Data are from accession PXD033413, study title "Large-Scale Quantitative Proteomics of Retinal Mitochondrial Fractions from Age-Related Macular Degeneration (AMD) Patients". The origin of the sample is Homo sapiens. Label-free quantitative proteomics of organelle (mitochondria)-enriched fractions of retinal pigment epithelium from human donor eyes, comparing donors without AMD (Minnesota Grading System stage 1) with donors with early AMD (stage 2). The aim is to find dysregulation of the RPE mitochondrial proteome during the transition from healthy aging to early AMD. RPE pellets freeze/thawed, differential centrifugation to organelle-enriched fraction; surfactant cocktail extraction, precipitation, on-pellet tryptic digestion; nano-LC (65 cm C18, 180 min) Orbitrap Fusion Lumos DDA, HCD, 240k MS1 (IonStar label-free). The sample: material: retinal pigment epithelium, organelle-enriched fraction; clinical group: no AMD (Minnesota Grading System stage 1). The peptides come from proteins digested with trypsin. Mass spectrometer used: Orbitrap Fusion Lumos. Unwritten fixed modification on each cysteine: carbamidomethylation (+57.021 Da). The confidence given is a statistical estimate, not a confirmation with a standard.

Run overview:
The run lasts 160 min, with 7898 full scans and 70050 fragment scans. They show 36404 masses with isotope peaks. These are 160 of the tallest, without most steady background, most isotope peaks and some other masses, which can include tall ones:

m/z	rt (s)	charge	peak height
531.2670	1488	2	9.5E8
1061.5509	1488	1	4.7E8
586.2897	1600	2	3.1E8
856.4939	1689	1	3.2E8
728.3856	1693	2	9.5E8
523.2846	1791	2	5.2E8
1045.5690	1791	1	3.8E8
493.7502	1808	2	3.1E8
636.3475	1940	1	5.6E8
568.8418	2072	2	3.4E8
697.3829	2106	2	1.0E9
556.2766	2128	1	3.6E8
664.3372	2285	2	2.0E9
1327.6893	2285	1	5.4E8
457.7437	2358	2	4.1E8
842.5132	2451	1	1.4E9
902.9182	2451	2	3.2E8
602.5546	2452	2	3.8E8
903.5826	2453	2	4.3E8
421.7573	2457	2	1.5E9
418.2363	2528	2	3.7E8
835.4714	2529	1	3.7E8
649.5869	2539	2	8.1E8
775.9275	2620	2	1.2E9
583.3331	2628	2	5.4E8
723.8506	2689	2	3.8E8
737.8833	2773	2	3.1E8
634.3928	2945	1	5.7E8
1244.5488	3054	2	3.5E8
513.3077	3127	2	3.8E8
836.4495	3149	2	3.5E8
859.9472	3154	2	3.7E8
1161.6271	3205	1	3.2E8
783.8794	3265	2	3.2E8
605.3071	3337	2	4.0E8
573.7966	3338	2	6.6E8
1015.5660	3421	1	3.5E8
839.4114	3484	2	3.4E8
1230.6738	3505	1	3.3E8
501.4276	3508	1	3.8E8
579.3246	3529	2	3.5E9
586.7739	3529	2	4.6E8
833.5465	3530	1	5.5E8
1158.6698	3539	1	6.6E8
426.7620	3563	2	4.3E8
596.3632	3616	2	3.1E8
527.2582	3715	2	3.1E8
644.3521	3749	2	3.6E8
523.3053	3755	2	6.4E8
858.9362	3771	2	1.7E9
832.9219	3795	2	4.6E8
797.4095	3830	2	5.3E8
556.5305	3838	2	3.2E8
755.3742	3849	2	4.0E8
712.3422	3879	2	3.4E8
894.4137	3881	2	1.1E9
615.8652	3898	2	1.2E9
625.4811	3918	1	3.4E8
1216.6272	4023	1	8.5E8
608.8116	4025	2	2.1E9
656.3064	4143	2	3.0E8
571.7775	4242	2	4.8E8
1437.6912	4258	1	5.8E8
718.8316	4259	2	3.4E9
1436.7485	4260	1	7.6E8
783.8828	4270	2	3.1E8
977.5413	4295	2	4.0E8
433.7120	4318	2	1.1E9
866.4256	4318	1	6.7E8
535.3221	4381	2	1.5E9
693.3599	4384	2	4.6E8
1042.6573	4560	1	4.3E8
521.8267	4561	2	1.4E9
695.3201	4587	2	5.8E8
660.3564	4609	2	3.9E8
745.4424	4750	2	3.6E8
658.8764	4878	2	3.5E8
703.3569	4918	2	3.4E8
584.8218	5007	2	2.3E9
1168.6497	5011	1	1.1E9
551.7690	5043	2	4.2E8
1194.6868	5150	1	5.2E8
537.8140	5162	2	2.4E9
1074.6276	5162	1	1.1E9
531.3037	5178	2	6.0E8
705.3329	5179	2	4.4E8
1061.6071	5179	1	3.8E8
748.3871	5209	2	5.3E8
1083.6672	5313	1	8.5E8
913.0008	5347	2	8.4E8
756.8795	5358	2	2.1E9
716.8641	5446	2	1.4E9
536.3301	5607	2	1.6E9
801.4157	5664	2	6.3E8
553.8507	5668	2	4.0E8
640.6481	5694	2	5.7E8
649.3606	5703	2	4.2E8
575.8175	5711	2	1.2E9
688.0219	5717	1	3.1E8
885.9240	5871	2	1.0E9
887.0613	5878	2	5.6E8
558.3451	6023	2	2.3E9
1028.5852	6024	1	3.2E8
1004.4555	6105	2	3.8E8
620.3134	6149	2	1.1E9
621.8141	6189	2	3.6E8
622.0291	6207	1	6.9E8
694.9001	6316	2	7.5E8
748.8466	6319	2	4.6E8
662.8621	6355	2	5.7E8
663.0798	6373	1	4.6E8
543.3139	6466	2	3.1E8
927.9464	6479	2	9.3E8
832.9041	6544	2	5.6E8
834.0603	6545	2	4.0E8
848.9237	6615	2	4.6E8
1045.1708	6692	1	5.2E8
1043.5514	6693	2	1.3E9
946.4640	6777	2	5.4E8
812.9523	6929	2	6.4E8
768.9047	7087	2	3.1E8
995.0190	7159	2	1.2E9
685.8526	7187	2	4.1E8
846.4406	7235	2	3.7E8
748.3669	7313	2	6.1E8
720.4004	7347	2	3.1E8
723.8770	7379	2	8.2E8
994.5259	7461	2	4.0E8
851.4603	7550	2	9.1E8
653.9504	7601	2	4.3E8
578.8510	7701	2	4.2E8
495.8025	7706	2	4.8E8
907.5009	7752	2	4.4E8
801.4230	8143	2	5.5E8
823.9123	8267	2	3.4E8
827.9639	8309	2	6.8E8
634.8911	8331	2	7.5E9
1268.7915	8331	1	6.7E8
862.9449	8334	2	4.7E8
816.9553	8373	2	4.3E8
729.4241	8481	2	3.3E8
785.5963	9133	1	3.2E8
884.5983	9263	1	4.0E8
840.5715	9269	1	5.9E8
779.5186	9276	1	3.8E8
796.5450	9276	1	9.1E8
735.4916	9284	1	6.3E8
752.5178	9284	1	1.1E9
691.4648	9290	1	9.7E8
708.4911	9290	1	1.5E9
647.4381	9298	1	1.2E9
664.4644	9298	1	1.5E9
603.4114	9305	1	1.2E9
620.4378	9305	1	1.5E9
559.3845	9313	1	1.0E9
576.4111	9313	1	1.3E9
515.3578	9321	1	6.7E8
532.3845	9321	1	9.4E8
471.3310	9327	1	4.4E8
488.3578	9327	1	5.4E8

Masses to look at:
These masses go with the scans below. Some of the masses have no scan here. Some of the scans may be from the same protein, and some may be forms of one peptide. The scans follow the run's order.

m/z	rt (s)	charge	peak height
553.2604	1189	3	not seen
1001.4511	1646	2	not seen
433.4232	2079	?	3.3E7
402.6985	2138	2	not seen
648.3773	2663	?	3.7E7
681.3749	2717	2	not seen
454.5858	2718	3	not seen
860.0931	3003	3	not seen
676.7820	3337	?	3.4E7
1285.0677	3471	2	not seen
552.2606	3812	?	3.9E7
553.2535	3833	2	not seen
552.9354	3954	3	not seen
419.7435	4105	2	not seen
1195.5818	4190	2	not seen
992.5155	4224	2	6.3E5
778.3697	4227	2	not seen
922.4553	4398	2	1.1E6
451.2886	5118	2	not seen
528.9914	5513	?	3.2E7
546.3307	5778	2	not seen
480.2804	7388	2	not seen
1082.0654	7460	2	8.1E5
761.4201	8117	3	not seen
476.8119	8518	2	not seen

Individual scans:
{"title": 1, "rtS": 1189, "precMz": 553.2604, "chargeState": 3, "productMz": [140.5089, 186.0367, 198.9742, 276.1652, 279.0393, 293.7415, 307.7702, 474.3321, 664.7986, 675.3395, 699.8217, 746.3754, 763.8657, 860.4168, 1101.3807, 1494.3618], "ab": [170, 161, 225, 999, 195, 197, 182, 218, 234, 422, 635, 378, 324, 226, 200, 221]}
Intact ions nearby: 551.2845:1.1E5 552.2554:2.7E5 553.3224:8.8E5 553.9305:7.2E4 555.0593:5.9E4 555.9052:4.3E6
Top hit: MKAENSHNAGQVDTR
Confidence: strong
Other candidates: none in contention
Source protein: Ankyrin repeat and KH domain-containing protein 1 (ANKHD1, Q8IWZ3)
Peak annotations: 276.1652 = y2, 675.3395 = y6, 699.8217 = y13++, 746.3754 = y7, 763.8657 = y14++, 860.4168 = y8

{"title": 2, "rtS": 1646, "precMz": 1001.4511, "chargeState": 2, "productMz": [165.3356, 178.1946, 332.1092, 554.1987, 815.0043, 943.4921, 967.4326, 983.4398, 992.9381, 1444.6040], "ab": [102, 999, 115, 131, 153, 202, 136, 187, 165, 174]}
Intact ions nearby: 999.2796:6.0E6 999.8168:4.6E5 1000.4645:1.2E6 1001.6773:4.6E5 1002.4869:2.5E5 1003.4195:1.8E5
Top hit: ESDILSDEDDDHRQTVK
Confidence: weak
Other candidates: none in contention
Source protein: Rho guanine nucleotide exchange factor TIAM2 (TIAM2, Q8IVF5), if the peptide is right
Peak annotations: 332.1092 = b3, 992.9381 = precursor-NH3++, 1444.6040 = y12

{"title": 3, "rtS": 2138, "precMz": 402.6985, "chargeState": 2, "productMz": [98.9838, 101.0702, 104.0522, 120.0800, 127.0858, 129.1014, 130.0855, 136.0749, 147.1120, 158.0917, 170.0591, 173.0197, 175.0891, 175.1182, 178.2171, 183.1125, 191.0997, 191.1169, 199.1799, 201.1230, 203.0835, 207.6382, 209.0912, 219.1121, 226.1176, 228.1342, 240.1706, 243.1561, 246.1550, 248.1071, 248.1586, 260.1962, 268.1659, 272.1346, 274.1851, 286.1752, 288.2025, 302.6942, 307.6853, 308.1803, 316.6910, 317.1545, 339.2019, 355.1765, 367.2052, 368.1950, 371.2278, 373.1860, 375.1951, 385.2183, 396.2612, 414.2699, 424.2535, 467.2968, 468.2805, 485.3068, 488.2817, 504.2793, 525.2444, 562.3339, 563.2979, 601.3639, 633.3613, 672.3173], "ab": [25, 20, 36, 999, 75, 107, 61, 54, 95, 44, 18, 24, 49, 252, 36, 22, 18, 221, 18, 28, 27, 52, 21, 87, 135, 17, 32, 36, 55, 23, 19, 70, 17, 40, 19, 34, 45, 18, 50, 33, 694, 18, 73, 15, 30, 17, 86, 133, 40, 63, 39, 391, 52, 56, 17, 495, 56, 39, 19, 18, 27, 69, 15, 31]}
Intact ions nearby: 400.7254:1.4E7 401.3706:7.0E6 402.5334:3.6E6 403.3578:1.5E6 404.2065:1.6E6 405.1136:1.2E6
Top hit: no reliable match

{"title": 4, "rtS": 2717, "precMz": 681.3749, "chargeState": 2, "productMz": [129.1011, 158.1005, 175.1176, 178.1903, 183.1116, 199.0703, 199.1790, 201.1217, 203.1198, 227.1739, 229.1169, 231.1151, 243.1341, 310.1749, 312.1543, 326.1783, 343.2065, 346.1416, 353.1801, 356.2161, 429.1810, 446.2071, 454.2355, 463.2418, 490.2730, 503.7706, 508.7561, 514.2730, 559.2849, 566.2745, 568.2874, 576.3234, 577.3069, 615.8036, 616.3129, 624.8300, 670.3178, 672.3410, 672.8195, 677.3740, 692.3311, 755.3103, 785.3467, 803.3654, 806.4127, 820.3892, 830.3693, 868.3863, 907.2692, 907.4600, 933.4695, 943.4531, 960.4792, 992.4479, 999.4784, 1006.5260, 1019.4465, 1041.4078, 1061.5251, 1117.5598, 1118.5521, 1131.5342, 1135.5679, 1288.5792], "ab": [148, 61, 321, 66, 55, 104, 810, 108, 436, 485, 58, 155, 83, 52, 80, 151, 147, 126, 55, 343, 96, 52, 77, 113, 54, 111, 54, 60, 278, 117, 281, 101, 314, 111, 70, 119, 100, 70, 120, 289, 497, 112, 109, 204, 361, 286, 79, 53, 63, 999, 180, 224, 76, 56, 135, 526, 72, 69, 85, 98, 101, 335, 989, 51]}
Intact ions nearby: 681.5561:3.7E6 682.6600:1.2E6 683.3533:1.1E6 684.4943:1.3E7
Top hit: LIEVTETICKR
Confidence: very strong
Other candidates: none in contention
Source protein: Protein canopy homolog 3 (CNPY3, Q9BT09)
Peak annotations: 175.1176 = y1, 183.1116 = int. VT-H2O, 199.1790 = a2, 201.1217 = int. VT, 227.1739 = b2, 229.1169 = int. EV, 243.1341 = int. IE, 356.2161 = b3, 454.2355 = y7++, 463.2418 = y3, 503.7706 = y8++, 559.2849 = y9-H2O++, 568.2874 = y9++, 576.3234 = y4, 616.3129 = y10-NH3++, 624.8300 = y10++, 677.3740 = y5, 806.4127 = y6, 907.4600 = y7, 1006.5260 = y8, 1117.5598 = y9-H2O, 1118.5521 = y9-NH3, 1135.5679 = y9

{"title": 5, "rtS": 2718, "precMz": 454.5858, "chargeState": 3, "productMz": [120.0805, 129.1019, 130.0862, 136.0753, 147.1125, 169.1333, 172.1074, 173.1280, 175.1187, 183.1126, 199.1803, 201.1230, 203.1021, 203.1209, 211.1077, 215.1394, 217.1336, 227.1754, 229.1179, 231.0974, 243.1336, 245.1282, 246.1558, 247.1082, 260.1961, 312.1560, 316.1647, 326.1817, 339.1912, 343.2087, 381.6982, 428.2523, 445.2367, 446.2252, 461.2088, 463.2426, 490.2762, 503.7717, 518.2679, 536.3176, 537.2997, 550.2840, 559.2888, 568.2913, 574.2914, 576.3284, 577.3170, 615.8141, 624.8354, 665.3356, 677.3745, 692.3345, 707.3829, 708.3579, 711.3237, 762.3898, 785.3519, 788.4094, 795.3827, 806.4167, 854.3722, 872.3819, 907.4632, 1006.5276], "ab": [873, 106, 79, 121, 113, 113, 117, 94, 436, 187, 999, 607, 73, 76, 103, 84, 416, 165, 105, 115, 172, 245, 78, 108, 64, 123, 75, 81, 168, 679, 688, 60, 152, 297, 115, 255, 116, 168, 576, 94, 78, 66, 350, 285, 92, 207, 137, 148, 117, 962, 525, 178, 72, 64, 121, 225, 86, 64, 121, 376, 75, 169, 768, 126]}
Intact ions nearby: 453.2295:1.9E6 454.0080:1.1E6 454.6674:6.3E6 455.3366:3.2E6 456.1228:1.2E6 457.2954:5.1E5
The same neutral mass as scan 4, at another charge and at about the same time. Shared peaks include that scan's y4, y5, y6, y7, y8, y8++, y9++ and y10++.
Top hit: LIEVTETICKR
Confidence: very strong
Other candidates: none in contention
Source protein: Protein canopy homolog 3 (CNPY3, Q9BT09)
Peak annotations: 175.1187 = y1, 199.1803 = a2, 227.1754 = b2, 339.1912 = y5++, 445.2367 = y7-H2O++, 463.2426 = y3, 503.7717 = y8++, 559.2888 = y9-H2O++, 568.2913 = y9++, 576.3284 = y4, 624.8354 = y10++, 677.3745 = y5, 788.4094 = y6-H2O, 806.4167 = y6, 907.4632 = y7, 1006.5276 = y8

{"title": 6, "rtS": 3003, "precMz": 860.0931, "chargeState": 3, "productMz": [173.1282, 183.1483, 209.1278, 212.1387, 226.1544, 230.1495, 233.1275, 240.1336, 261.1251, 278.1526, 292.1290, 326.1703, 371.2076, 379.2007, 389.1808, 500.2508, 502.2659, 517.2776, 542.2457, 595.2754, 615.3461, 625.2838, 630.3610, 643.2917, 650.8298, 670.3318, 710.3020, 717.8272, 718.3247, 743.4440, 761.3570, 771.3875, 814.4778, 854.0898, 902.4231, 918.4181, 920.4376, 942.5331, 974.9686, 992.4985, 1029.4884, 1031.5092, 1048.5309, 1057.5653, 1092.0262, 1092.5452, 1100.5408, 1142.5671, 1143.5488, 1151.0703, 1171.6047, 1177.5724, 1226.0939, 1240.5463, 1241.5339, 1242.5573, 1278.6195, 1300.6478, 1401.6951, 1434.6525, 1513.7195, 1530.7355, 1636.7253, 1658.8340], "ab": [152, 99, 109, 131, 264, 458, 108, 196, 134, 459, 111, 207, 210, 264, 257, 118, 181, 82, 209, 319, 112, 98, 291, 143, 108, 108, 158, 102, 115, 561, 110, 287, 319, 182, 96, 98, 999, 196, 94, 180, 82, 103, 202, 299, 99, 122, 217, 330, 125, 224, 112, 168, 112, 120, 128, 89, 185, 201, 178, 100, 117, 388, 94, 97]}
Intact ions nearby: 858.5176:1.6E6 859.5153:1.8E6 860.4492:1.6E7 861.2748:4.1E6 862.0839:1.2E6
Top hit: KPYQLIAQDNETEKPIDSETKM
Confidence: very strong
Other candidates: none in contention
Source protein: Excitatory amino acid transporter 1 (SLC1A3, P43003)
Peak annotations: 209.1278 = b2-NH3, 212.1387 = int. TK-H2O, 226.1544 = b2, 230.1495 = int. TK, 261.1251 = y2-NH3, 278.1526 = y2, 292.1290 = int. YQ, 326.1703 = int. PID, 371.2076 = b3-H2O, 379.2007 = y3, 389.1808 = int. PYQ, 500.2508 = b4-NH3, 502.2659 = int. PYQL, 517.2776 = b4, 542.2457 = int. PIDSE, 595.2754 = y5, 615.3461 = int. PYQLI, 630.3610 = b5, 643.2917 = int. PIDSET, 650.8298 = b11++, 710.3020 = y6, 743.4440 = b6, 761.3570 = y13++, 814.4778 = b7, 854.0898 = precursor-H2O+++, 902.4231 = y8-H2O, 918.4181 = y16++, 920.4376 = y8, 942.5331 = b8, 974.9686 = y17++, 992.4985 = b17++, 1031.5092 = y18++, 1048.5309 = y9, 1057.5653 = b9, 1092.0262 = b19-NH3++, 1100.5408 = b19++, 1151.0703 = b20++, 1171.6047 = b10, 1177.5724 = y10, 1278.6195 = y11, 1300.6478 = b11, 1401.6951 = b12, 1513.7195 = b13-NH3, 1530.7355 = b13, 1636.7253 = y14, 1658.8340 = b14

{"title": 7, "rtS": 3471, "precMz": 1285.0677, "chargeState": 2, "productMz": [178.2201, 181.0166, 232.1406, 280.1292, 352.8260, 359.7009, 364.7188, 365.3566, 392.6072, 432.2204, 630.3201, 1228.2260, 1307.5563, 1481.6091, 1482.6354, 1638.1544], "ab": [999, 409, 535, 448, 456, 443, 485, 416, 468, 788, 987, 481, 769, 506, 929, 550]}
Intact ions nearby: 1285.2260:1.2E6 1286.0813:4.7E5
Top hit: GTLLDSDEGSLSSGTQSSGCPTAEGR
Confidence: weak
Other candidates: none in contention
Source protein: Rho guanine nucleotide exchange factor TIAM2 (TIAM2, Q8IVF5), if the peptide is right
Peak annotations: 232.1406 = y2, 432.2204 = y4, 630.3201 = y6, 1307.5563 = y13

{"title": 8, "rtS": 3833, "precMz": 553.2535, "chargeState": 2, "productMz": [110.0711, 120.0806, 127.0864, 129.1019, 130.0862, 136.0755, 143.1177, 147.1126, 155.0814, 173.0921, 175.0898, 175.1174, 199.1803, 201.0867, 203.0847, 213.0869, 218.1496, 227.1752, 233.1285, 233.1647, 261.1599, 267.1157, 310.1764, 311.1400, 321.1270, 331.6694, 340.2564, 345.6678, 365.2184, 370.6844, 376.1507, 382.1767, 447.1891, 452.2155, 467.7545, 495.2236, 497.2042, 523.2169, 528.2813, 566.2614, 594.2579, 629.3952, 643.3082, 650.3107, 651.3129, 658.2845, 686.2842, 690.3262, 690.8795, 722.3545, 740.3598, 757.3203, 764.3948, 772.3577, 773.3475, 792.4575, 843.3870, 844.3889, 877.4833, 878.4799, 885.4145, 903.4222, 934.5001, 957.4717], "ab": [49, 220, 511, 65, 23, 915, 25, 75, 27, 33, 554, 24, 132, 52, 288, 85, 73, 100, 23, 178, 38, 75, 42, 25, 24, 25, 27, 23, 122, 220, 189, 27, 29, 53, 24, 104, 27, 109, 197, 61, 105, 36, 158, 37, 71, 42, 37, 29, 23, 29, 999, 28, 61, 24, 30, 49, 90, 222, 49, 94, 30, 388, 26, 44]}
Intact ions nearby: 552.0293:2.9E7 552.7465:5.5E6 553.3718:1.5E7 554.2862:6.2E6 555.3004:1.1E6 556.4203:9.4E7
Top hit: AMYPDYFAK
Confidence: very strong
Other candidates: none in contention
Source protein: NADH dehydrogenase [ubiquinone] 1 beta subcomplex subunit 9 (NDUFB9, Q9Y6M9)
Peak annotations: 120.0806 = imm F, 129.1019 = y1-H2O, 130.0862 = y1-NH3, 136.0755 = imm Y, 147.1126 = y1, 175.0898 = a2, 203.0847 = b2, 213.0869 = int. PD, 218.1496 = y2, 311.1400 = int. YF, 365.2184 = y3, 370.6844 = y6++, 376.1507 = int. YPD, 382.1767 = int. YFA, 452.2155 = y7++, 497.2042 = int. DYFA, 523.2169 = int. PDYF, 528.2813 = y4, 594.2579 = int. PDYFA, 643.3082 = y5, 722.3545 = y6-H2O, 740.3598 = y6, 885.4145 = y7-H2O, 903.4222 = y7

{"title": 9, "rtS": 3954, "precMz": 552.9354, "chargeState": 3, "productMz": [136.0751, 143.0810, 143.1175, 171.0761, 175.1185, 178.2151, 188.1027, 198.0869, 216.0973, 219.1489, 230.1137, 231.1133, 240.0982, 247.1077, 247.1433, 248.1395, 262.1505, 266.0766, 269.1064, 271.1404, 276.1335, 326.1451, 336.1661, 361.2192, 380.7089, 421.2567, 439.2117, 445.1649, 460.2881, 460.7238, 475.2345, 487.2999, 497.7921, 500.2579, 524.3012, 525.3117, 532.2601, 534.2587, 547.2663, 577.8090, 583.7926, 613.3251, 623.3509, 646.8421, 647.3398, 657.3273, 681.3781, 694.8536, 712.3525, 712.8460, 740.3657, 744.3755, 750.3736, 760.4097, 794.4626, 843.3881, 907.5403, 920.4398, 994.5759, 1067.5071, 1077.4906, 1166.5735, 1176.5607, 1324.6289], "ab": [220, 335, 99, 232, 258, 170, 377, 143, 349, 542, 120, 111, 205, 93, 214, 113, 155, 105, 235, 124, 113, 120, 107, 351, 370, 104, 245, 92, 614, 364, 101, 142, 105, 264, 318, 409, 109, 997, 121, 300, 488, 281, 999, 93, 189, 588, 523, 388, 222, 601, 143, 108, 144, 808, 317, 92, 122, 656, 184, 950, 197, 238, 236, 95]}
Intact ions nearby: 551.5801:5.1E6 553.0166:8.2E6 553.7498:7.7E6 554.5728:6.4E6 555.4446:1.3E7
Top hit: NTQFVFCHYVVSR
Confidence: very strong
Other candidates: none in contention
Source protein: Sterol 26-hydroxylase, mitochondrial (CYP27A1, Q02318)
Peak annotations: 136.0751 = imm Y, 175.1185 = y1, 188.1027 = a2, 198.0869 = b2-H2O, 216.0973 = b2, 219.1489 = int. FV-CO, 230.1137 = int. TQ, 247.1433 = int. FV, 248.1395 = int. QF-CO, 262.1505 = y2, 276.1335 = int. QF, 326.1451 = b3-H2O, 361.2192 = y3, 380.7089 = y6++, 445.1649 = int. FCH, 460.2881 = y4, 460.7238 = y7++, 534.2587 = y8++, 547.2663 = precursor-NH3+++, 583.7926 = y9++, 623.3509 = y5, 657.3273 = y10++, 712.3525 = y11-H2O++, 712.8460 = y11-NH3++, 760.4097 = y6, 920.4398 = y7, 1067.5071 = y8, 1166.5735 = y9
Likely also present: AAQYACSLLGHALQR, 3+, precursor 553.62. Ions: 143.0810 = b2, 271.1404 = b3, 487.2999 = y4, 681.3781 = y6, 794.4626 = y7, 994.5759 = y9

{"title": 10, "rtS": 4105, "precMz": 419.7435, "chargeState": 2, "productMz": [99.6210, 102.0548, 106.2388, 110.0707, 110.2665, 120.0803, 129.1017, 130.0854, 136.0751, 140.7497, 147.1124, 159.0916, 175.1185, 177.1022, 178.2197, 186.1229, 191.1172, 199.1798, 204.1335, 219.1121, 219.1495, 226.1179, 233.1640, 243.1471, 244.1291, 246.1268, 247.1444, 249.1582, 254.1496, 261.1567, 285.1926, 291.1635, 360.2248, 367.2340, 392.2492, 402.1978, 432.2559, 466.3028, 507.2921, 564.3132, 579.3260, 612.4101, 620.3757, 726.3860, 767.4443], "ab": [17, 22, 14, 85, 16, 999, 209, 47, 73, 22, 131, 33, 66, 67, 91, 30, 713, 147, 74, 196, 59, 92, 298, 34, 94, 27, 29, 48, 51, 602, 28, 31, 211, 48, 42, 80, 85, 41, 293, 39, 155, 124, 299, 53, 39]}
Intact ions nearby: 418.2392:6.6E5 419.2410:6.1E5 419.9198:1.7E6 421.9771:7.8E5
Top hit: AFLFVNK
Confidence: very strong
Other candidates: none in contention
Source protein: Spartin (SPART, Q8N0X7)
Peak annotations: 120.0803 = imm F, 129.1017 = y1-H2O, 130.0854 = y1-NH3, 147.1124 = y1, 191.1172 = a2, 219.1121 = b2, 219.1495 = int. FV-CO, 243.1471 = y2-H2O, 244.1291 = y2-NH3, 247.1444 = int. FV, 254.1496 = y4++, 261.1567 = y2, 360.2248 = y3, 507.2921 = y4, 620.3757 = y5, 767.4443 = y6

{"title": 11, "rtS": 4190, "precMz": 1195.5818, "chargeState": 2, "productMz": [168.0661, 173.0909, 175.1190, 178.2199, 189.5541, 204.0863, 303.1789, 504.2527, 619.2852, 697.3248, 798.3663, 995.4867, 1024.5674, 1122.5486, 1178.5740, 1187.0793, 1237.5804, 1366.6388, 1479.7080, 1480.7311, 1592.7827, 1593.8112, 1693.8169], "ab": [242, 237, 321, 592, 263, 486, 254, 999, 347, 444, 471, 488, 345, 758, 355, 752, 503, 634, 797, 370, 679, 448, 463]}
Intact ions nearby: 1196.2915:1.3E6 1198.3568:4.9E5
Top hit: TATQTGHTLLEDYQIVDNSQR
Confidence: very strong
Other candidates: none in contention
Source protein: Spartin (SPART, Q8N0X7)
Peak annotations: 173.0909 = b2, 175.1190 = y1, 303.1789 = y2, 504.2527 = y4, 619.2852 = y5, 697.3248 = b7, 798.3663 = b8, 1122.5486 = y9, 1187.0793 = precursor-NH3++, 1237.5804 = y10, 1366.6388 = y11, 1479.7080 = y12, 1592.7827 = y13, 1693.8169 = y14

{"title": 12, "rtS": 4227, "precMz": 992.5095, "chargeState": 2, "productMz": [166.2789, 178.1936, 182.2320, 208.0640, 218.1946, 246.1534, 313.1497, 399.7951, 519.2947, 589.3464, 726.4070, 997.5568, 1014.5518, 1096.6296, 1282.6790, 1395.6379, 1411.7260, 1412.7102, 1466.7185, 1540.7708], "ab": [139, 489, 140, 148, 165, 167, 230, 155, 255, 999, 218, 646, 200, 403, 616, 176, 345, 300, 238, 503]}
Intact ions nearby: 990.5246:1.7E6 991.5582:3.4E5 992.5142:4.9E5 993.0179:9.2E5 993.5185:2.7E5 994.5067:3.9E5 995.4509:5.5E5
Top hit: TTQLEEGEVGTLHPVFAR
Confidence: strong
Other candidates: none in contention
Source protein: KICSTOR complex protein SZT2 (SZT2, Q5T011)
Peak annotations: 246.1534 = y2, 313.1497 = b3-H2O, 589.3464 = y5, 726.4070 = y6, 997.5568 = y9, 1096.6296 = y10, 1282.6790 = y12, 1411.7260 = y13, 1540.7708 = y14

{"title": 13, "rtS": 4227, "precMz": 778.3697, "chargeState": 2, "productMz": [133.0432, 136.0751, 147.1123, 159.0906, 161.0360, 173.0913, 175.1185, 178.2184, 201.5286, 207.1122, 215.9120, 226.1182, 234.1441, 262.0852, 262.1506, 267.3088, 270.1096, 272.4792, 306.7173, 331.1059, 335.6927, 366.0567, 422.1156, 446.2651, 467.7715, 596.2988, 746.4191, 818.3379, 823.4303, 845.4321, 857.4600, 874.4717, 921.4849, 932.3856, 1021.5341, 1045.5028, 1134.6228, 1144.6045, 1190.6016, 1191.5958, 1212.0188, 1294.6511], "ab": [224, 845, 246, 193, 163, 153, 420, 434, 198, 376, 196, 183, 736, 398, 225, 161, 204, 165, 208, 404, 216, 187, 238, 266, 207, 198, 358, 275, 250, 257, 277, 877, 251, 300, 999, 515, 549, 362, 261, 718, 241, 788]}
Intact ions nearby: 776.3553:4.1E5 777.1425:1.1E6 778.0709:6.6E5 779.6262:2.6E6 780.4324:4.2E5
Top hit: TCCLFQNSVIASR
Confidence: very strong
Other candidates: none in contention
Source protein: BLOC-2 complex member HPS5 (HPS5, Q9UPZ3)
Peak annotations: 133.0432 = imm C(cam), 175.1185 = y1, 262.0852 = b2, 262.1506 = y2, 422.1156 = b3, 746.4191 = y7, 874.4717 = y8, 1021.5341 = y9, 1134.6228 = y10, 1294.6511 = y11

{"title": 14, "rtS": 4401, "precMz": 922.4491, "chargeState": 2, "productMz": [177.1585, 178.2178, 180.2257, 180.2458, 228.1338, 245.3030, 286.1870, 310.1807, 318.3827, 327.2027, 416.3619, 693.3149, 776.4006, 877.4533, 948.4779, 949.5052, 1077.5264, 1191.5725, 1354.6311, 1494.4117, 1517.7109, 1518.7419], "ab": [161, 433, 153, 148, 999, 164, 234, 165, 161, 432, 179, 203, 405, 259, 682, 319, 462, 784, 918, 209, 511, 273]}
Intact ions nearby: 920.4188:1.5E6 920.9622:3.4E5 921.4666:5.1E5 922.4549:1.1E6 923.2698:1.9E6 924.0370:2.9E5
Top hit: INVYYNEATGGNYVPR[Methyl]
Confidence: strong
Other candidates: none in contention
Source protein: Tubulin beta-4A chain (TUBB4A, P04350)
Peak annotations: 228.1338 = b2, 286.1870 = y2, 310.1807 = b3-NH3, 327.2027 = b3, 776.4006 = y7, 877.4533 = y8, 948.4779 = y9, 1077.5264 = y10, 1191.5725 = y11, 1354.6311 = y12, 1517.7109 = y13

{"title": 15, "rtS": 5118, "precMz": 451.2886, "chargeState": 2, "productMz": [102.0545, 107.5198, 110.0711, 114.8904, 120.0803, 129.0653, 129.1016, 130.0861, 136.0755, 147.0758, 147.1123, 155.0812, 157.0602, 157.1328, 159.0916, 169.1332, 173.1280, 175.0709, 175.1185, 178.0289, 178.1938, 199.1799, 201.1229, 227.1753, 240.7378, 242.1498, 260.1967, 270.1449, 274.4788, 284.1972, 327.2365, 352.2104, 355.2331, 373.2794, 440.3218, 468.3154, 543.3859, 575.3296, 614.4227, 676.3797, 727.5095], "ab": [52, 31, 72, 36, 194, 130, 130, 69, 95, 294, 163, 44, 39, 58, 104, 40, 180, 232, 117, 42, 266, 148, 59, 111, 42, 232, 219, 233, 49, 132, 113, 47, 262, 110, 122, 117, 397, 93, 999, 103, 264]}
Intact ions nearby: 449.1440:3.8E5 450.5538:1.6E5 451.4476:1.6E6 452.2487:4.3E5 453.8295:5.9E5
Top hit: SSIAGLLLK
Confidence: very strong
Other candidates: none in contention
Source protein: Plectin (PLEC, Q15149)
Peak annotations: 129.0653 = int. AG, 129.1016 = y1-H2O, 130.0861 = y1-NH3, 147.0758 = a2, 147.1123 = y1, 157.0602 = b2-H2O, 173.1280 = int. SI-CO, 175.0709 = b2, 199.1799 = int. LL-CO, 201.1229 = int. SI, 227.1753 = int. LL, 242.1498 = int. IAG, 260.1967 = y2, 270.1449 = b3-H2O, 284.1972 = int. GLL, 355.2331 = int. IAGL, 373.2794 = y3, 543.3859 = y5, 614.4227 = y6, 727.5095 = y7

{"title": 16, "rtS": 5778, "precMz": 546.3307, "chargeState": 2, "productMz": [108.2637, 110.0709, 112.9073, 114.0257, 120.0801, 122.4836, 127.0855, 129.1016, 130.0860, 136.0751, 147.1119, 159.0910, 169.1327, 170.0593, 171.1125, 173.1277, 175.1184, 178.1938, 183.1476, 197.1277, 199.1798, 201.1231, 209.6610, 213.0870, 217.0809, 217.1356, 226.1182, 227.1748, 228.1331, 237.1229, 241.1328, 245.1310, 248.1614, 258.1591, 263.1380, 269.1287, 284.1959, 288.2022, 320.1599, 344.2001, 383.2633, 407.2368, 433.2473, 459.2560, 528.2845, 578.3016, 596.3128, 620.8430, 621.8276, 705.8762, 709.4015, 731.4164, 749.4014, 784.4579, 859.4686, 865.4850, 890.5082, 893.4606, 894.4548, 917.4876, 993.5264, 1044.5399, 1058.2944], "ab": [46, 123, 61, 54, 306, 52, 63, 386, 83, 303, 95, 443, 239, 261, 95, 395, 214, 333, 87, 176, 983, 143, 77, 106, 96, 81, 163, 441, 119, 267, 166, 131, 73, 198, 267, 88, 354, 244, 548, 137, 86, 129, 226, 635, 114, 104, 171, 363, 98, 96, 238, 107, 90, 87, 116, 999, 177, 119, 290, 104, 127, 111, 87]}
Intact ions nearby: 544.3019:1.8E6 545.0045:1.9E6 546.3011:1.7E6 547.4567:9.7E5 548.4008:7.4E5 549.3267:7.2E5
Top hit: LLGVLHPNTK
Confidence: very strong
Other candidates: none in contention
Source protein: Adipocyte plasma membrane-associated protein (APMAP, Q9HDC9)
Peak annotations: 110.0709 = imm H, 129.1016 = y1-H2O, 130.0860 = y1-NH3, 147.1119 = y1, 199.1798 = a2, 227.1748 = b2, 248.1614 = y2, 284.1959 = b3, 383.2633 = b4, 407.2368 = int. GVLH, 433.2473 = y8++, 459.2560 = y4, 578.3016 = y5-H2O, 596.3128 = y5, 709.4015 = y6, 865.4850 = y8

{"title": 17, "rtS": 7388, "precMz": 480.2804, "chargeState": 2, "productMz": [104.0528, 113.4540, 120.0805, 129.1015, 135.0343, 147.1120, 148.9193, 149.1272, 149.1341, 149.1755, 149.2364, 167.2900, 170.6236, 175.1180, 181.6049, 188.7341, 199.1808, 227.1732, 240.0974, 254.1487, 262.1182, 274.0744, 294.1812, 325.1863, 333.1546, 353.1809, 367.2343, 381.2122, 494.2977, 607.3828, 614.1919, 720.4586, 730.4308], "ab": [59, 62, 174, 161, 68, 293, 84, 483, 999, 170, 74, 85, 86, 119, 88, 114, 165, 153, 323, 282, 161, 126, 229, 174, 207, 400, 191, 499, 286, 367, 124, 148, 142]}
Top hit: [Gln->pyro-Glu]-QQILLSFK
Confidence: very strong
Other candidates: none in contention
Source protein: Annexin A11 (ANXA11, P50995)
Peak annotations: 120.0805 = imm F, 129.1015 = y1-H2O, 147.1120 = y1, 199.1808 = int. IL-CO, 227.1732 = int. IL, 240.0974 = b2, 294.1812 = y2, 325.1863 = a3, 353.1809 = b3, 381.2122 = y3, 494.2977 = y4, 607.3828 = y5, 720.4586 = y6

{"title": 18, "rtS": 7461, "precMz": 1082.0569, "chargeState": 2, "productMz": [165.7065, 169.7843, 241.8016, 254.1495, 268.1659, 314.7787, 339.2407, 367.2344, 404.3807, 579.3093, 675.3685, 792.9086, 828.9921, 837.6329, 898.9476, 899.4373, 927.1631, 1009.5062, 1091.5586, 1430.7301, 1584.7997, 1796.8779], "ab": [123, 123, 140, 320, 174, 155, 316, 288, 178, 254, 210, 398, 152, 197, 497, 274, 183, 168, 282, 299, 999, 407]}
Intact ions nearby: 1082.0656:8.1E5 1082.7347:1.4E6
Top hit: VPGIPDPGPEISLTDVCQLR
Confidence: strong
Other candidates: none in contention
Source protein: KICSTOR complex protein SZT2 (SZT2, Q5T011)
Peak annotations: 254.1495 = b3, 268.1659 = int. PGI, 339.2407 = a4, 367.2344 = b4, 579.3093 = b6, 675.3685 = y5, 792.9086 = y14++, 898.9476 = y16++, 1091.5586 = y9, 1430.7301 = y12, 1584.7997 = y14, 1796.8779 = y16

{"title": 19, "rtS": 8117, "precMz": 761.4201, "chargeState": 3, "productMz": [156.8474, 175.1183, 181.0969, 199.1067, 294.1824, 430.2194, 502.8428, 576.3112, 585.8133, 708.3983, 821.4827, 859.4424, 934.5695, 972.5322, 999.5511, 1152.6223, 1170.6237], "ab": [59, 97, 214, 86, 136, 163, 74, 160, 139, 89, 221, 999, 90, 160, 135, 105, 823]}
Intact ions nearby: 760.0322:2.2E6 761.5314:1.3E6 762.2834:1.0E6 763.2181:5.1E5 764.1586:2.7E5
Top hit: IASSIVAQTAGIPTLPWSGSGLR
Confidence: strong
Other candidates: none in contention
Source protein: Acetyl-CoA carboxylase 1 (ACACA, Q13085)
Peak annotations: 175.1183 = y1, 181.0969 = int. PT-H2O, 199.1067 = int. PT, 430.2194 = y8++, 576.3112 = y6, 585.8133 = y11++, 859.4424 = y8, 972.5322 = y9, 999.5511 = b11, 1152.6223 = y11-H2O, 1170.6237 = y11

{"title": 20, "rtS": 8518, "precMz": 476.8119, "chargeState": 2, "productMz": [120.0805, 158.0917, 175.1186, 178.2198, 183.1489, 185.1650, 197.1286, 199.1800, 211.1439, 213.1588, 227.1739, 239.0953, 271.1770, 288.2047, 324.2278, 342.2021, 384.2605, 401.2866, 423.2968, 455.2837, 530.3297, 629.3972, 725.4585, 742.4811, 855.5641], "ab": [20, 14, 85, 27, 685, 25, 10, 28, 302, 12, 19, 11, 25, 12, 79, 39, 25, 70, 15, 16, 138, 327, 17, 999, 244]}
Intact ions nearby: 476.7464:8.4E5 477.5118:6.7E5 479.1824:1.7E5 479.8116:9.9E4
Top hit: PILVELLR
Confidence: very strong
Other candidates: none in contention
Source protein: Plakophilin-4 (PKP4, Q99569) (or a close relative)
Peak annotations: 158.0917 = y1-NH3, 175.1186 = y1, 183.1489 = a2, 185.1650 = int. LV-CO, 199.1800 = int. IL-CO, 211.1439 = b2, 213.1588 = int. LV, 227.1739 = int. IL, 271.1770 = y2-NH3, 288.2047 = y2, 324.2278 = b3, 342.2021 = int. LVE, 384.2605 = y3-NH3, 401.2866 = y3, 423.2968 = b4, 455.2837 = int. ILVE, 530.3297 = y4, 629.3972 = y5, 725.4585 = y6-NH3, 742.4811 = y6, 855.5641 = y7

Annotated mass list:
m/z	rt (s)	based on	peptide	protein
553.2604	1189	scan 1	MKAENSHNAGQVDTR	ANKHD1
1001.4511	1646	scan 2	ESDILSDEDDDHRQTVK (uncertain)	TIAM2, if the peptide is right
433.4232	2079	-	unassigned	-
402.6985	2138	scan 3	unassigned	-
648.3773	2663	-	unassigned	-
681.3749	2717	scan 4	LIEVTETICKR	CNPY3
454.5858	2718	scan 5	LIEVTETICKR	CNPY3
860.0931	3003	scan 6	KPYQLIAQDNETEKPIDSETKM	SLC1A3
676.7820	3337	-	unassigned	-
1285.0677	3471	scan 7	GTLLDSDEGSLSSGTQSSGCPTAEGR (uncertain)	TIAM2, if the peptide is right
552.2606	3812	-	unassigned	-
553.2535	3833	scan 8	AMYPDYFAK	NDUFB9
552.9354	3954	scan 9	NTQFVFCHYVVSR	CYP27A1
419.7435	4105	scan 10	AFLFVNK	SPART
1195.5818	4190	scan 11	TATQTGHTLLEDYQIVDNSQR	SPART
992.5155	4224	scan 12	TTQLEEGEVGTLHPVFAR	SZT2
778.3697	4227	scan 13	TCCLFQNSVIASR	HPS5
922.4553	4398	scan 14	INVYYNEATGGNYVPR[Methyl]	TUBB4A
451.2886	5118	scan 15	SSIAGLLLK	PLEC
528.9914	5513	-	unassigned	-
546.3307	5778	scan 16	LLGVLHPNTK	APMAP
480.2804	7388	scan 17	[Gln->pyro-Glu]-QQILLSFK	ANXA11
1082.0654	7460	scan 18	VPGIPDPGPEISLTDVCQLR	SZT2
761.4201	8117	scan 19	IASSIVAQTAGIPTLPWSGSGLR	ACACA
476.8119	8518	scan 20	PILVELLR	PKP4 (or a close relative)

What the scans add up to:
- Scans 10 and 11: 2 peptides of Spartin (SPART, Q8N0X7). These scans cover residues 23-29 and 616-636 of its 666 residues.
- Scans 12 and 18: 2 peptides of KICSTOR complex protein SZT2 (SZT2, Q5T011). These scans cover residues 1405-1424 and 2507-2524 of its 3432 residues.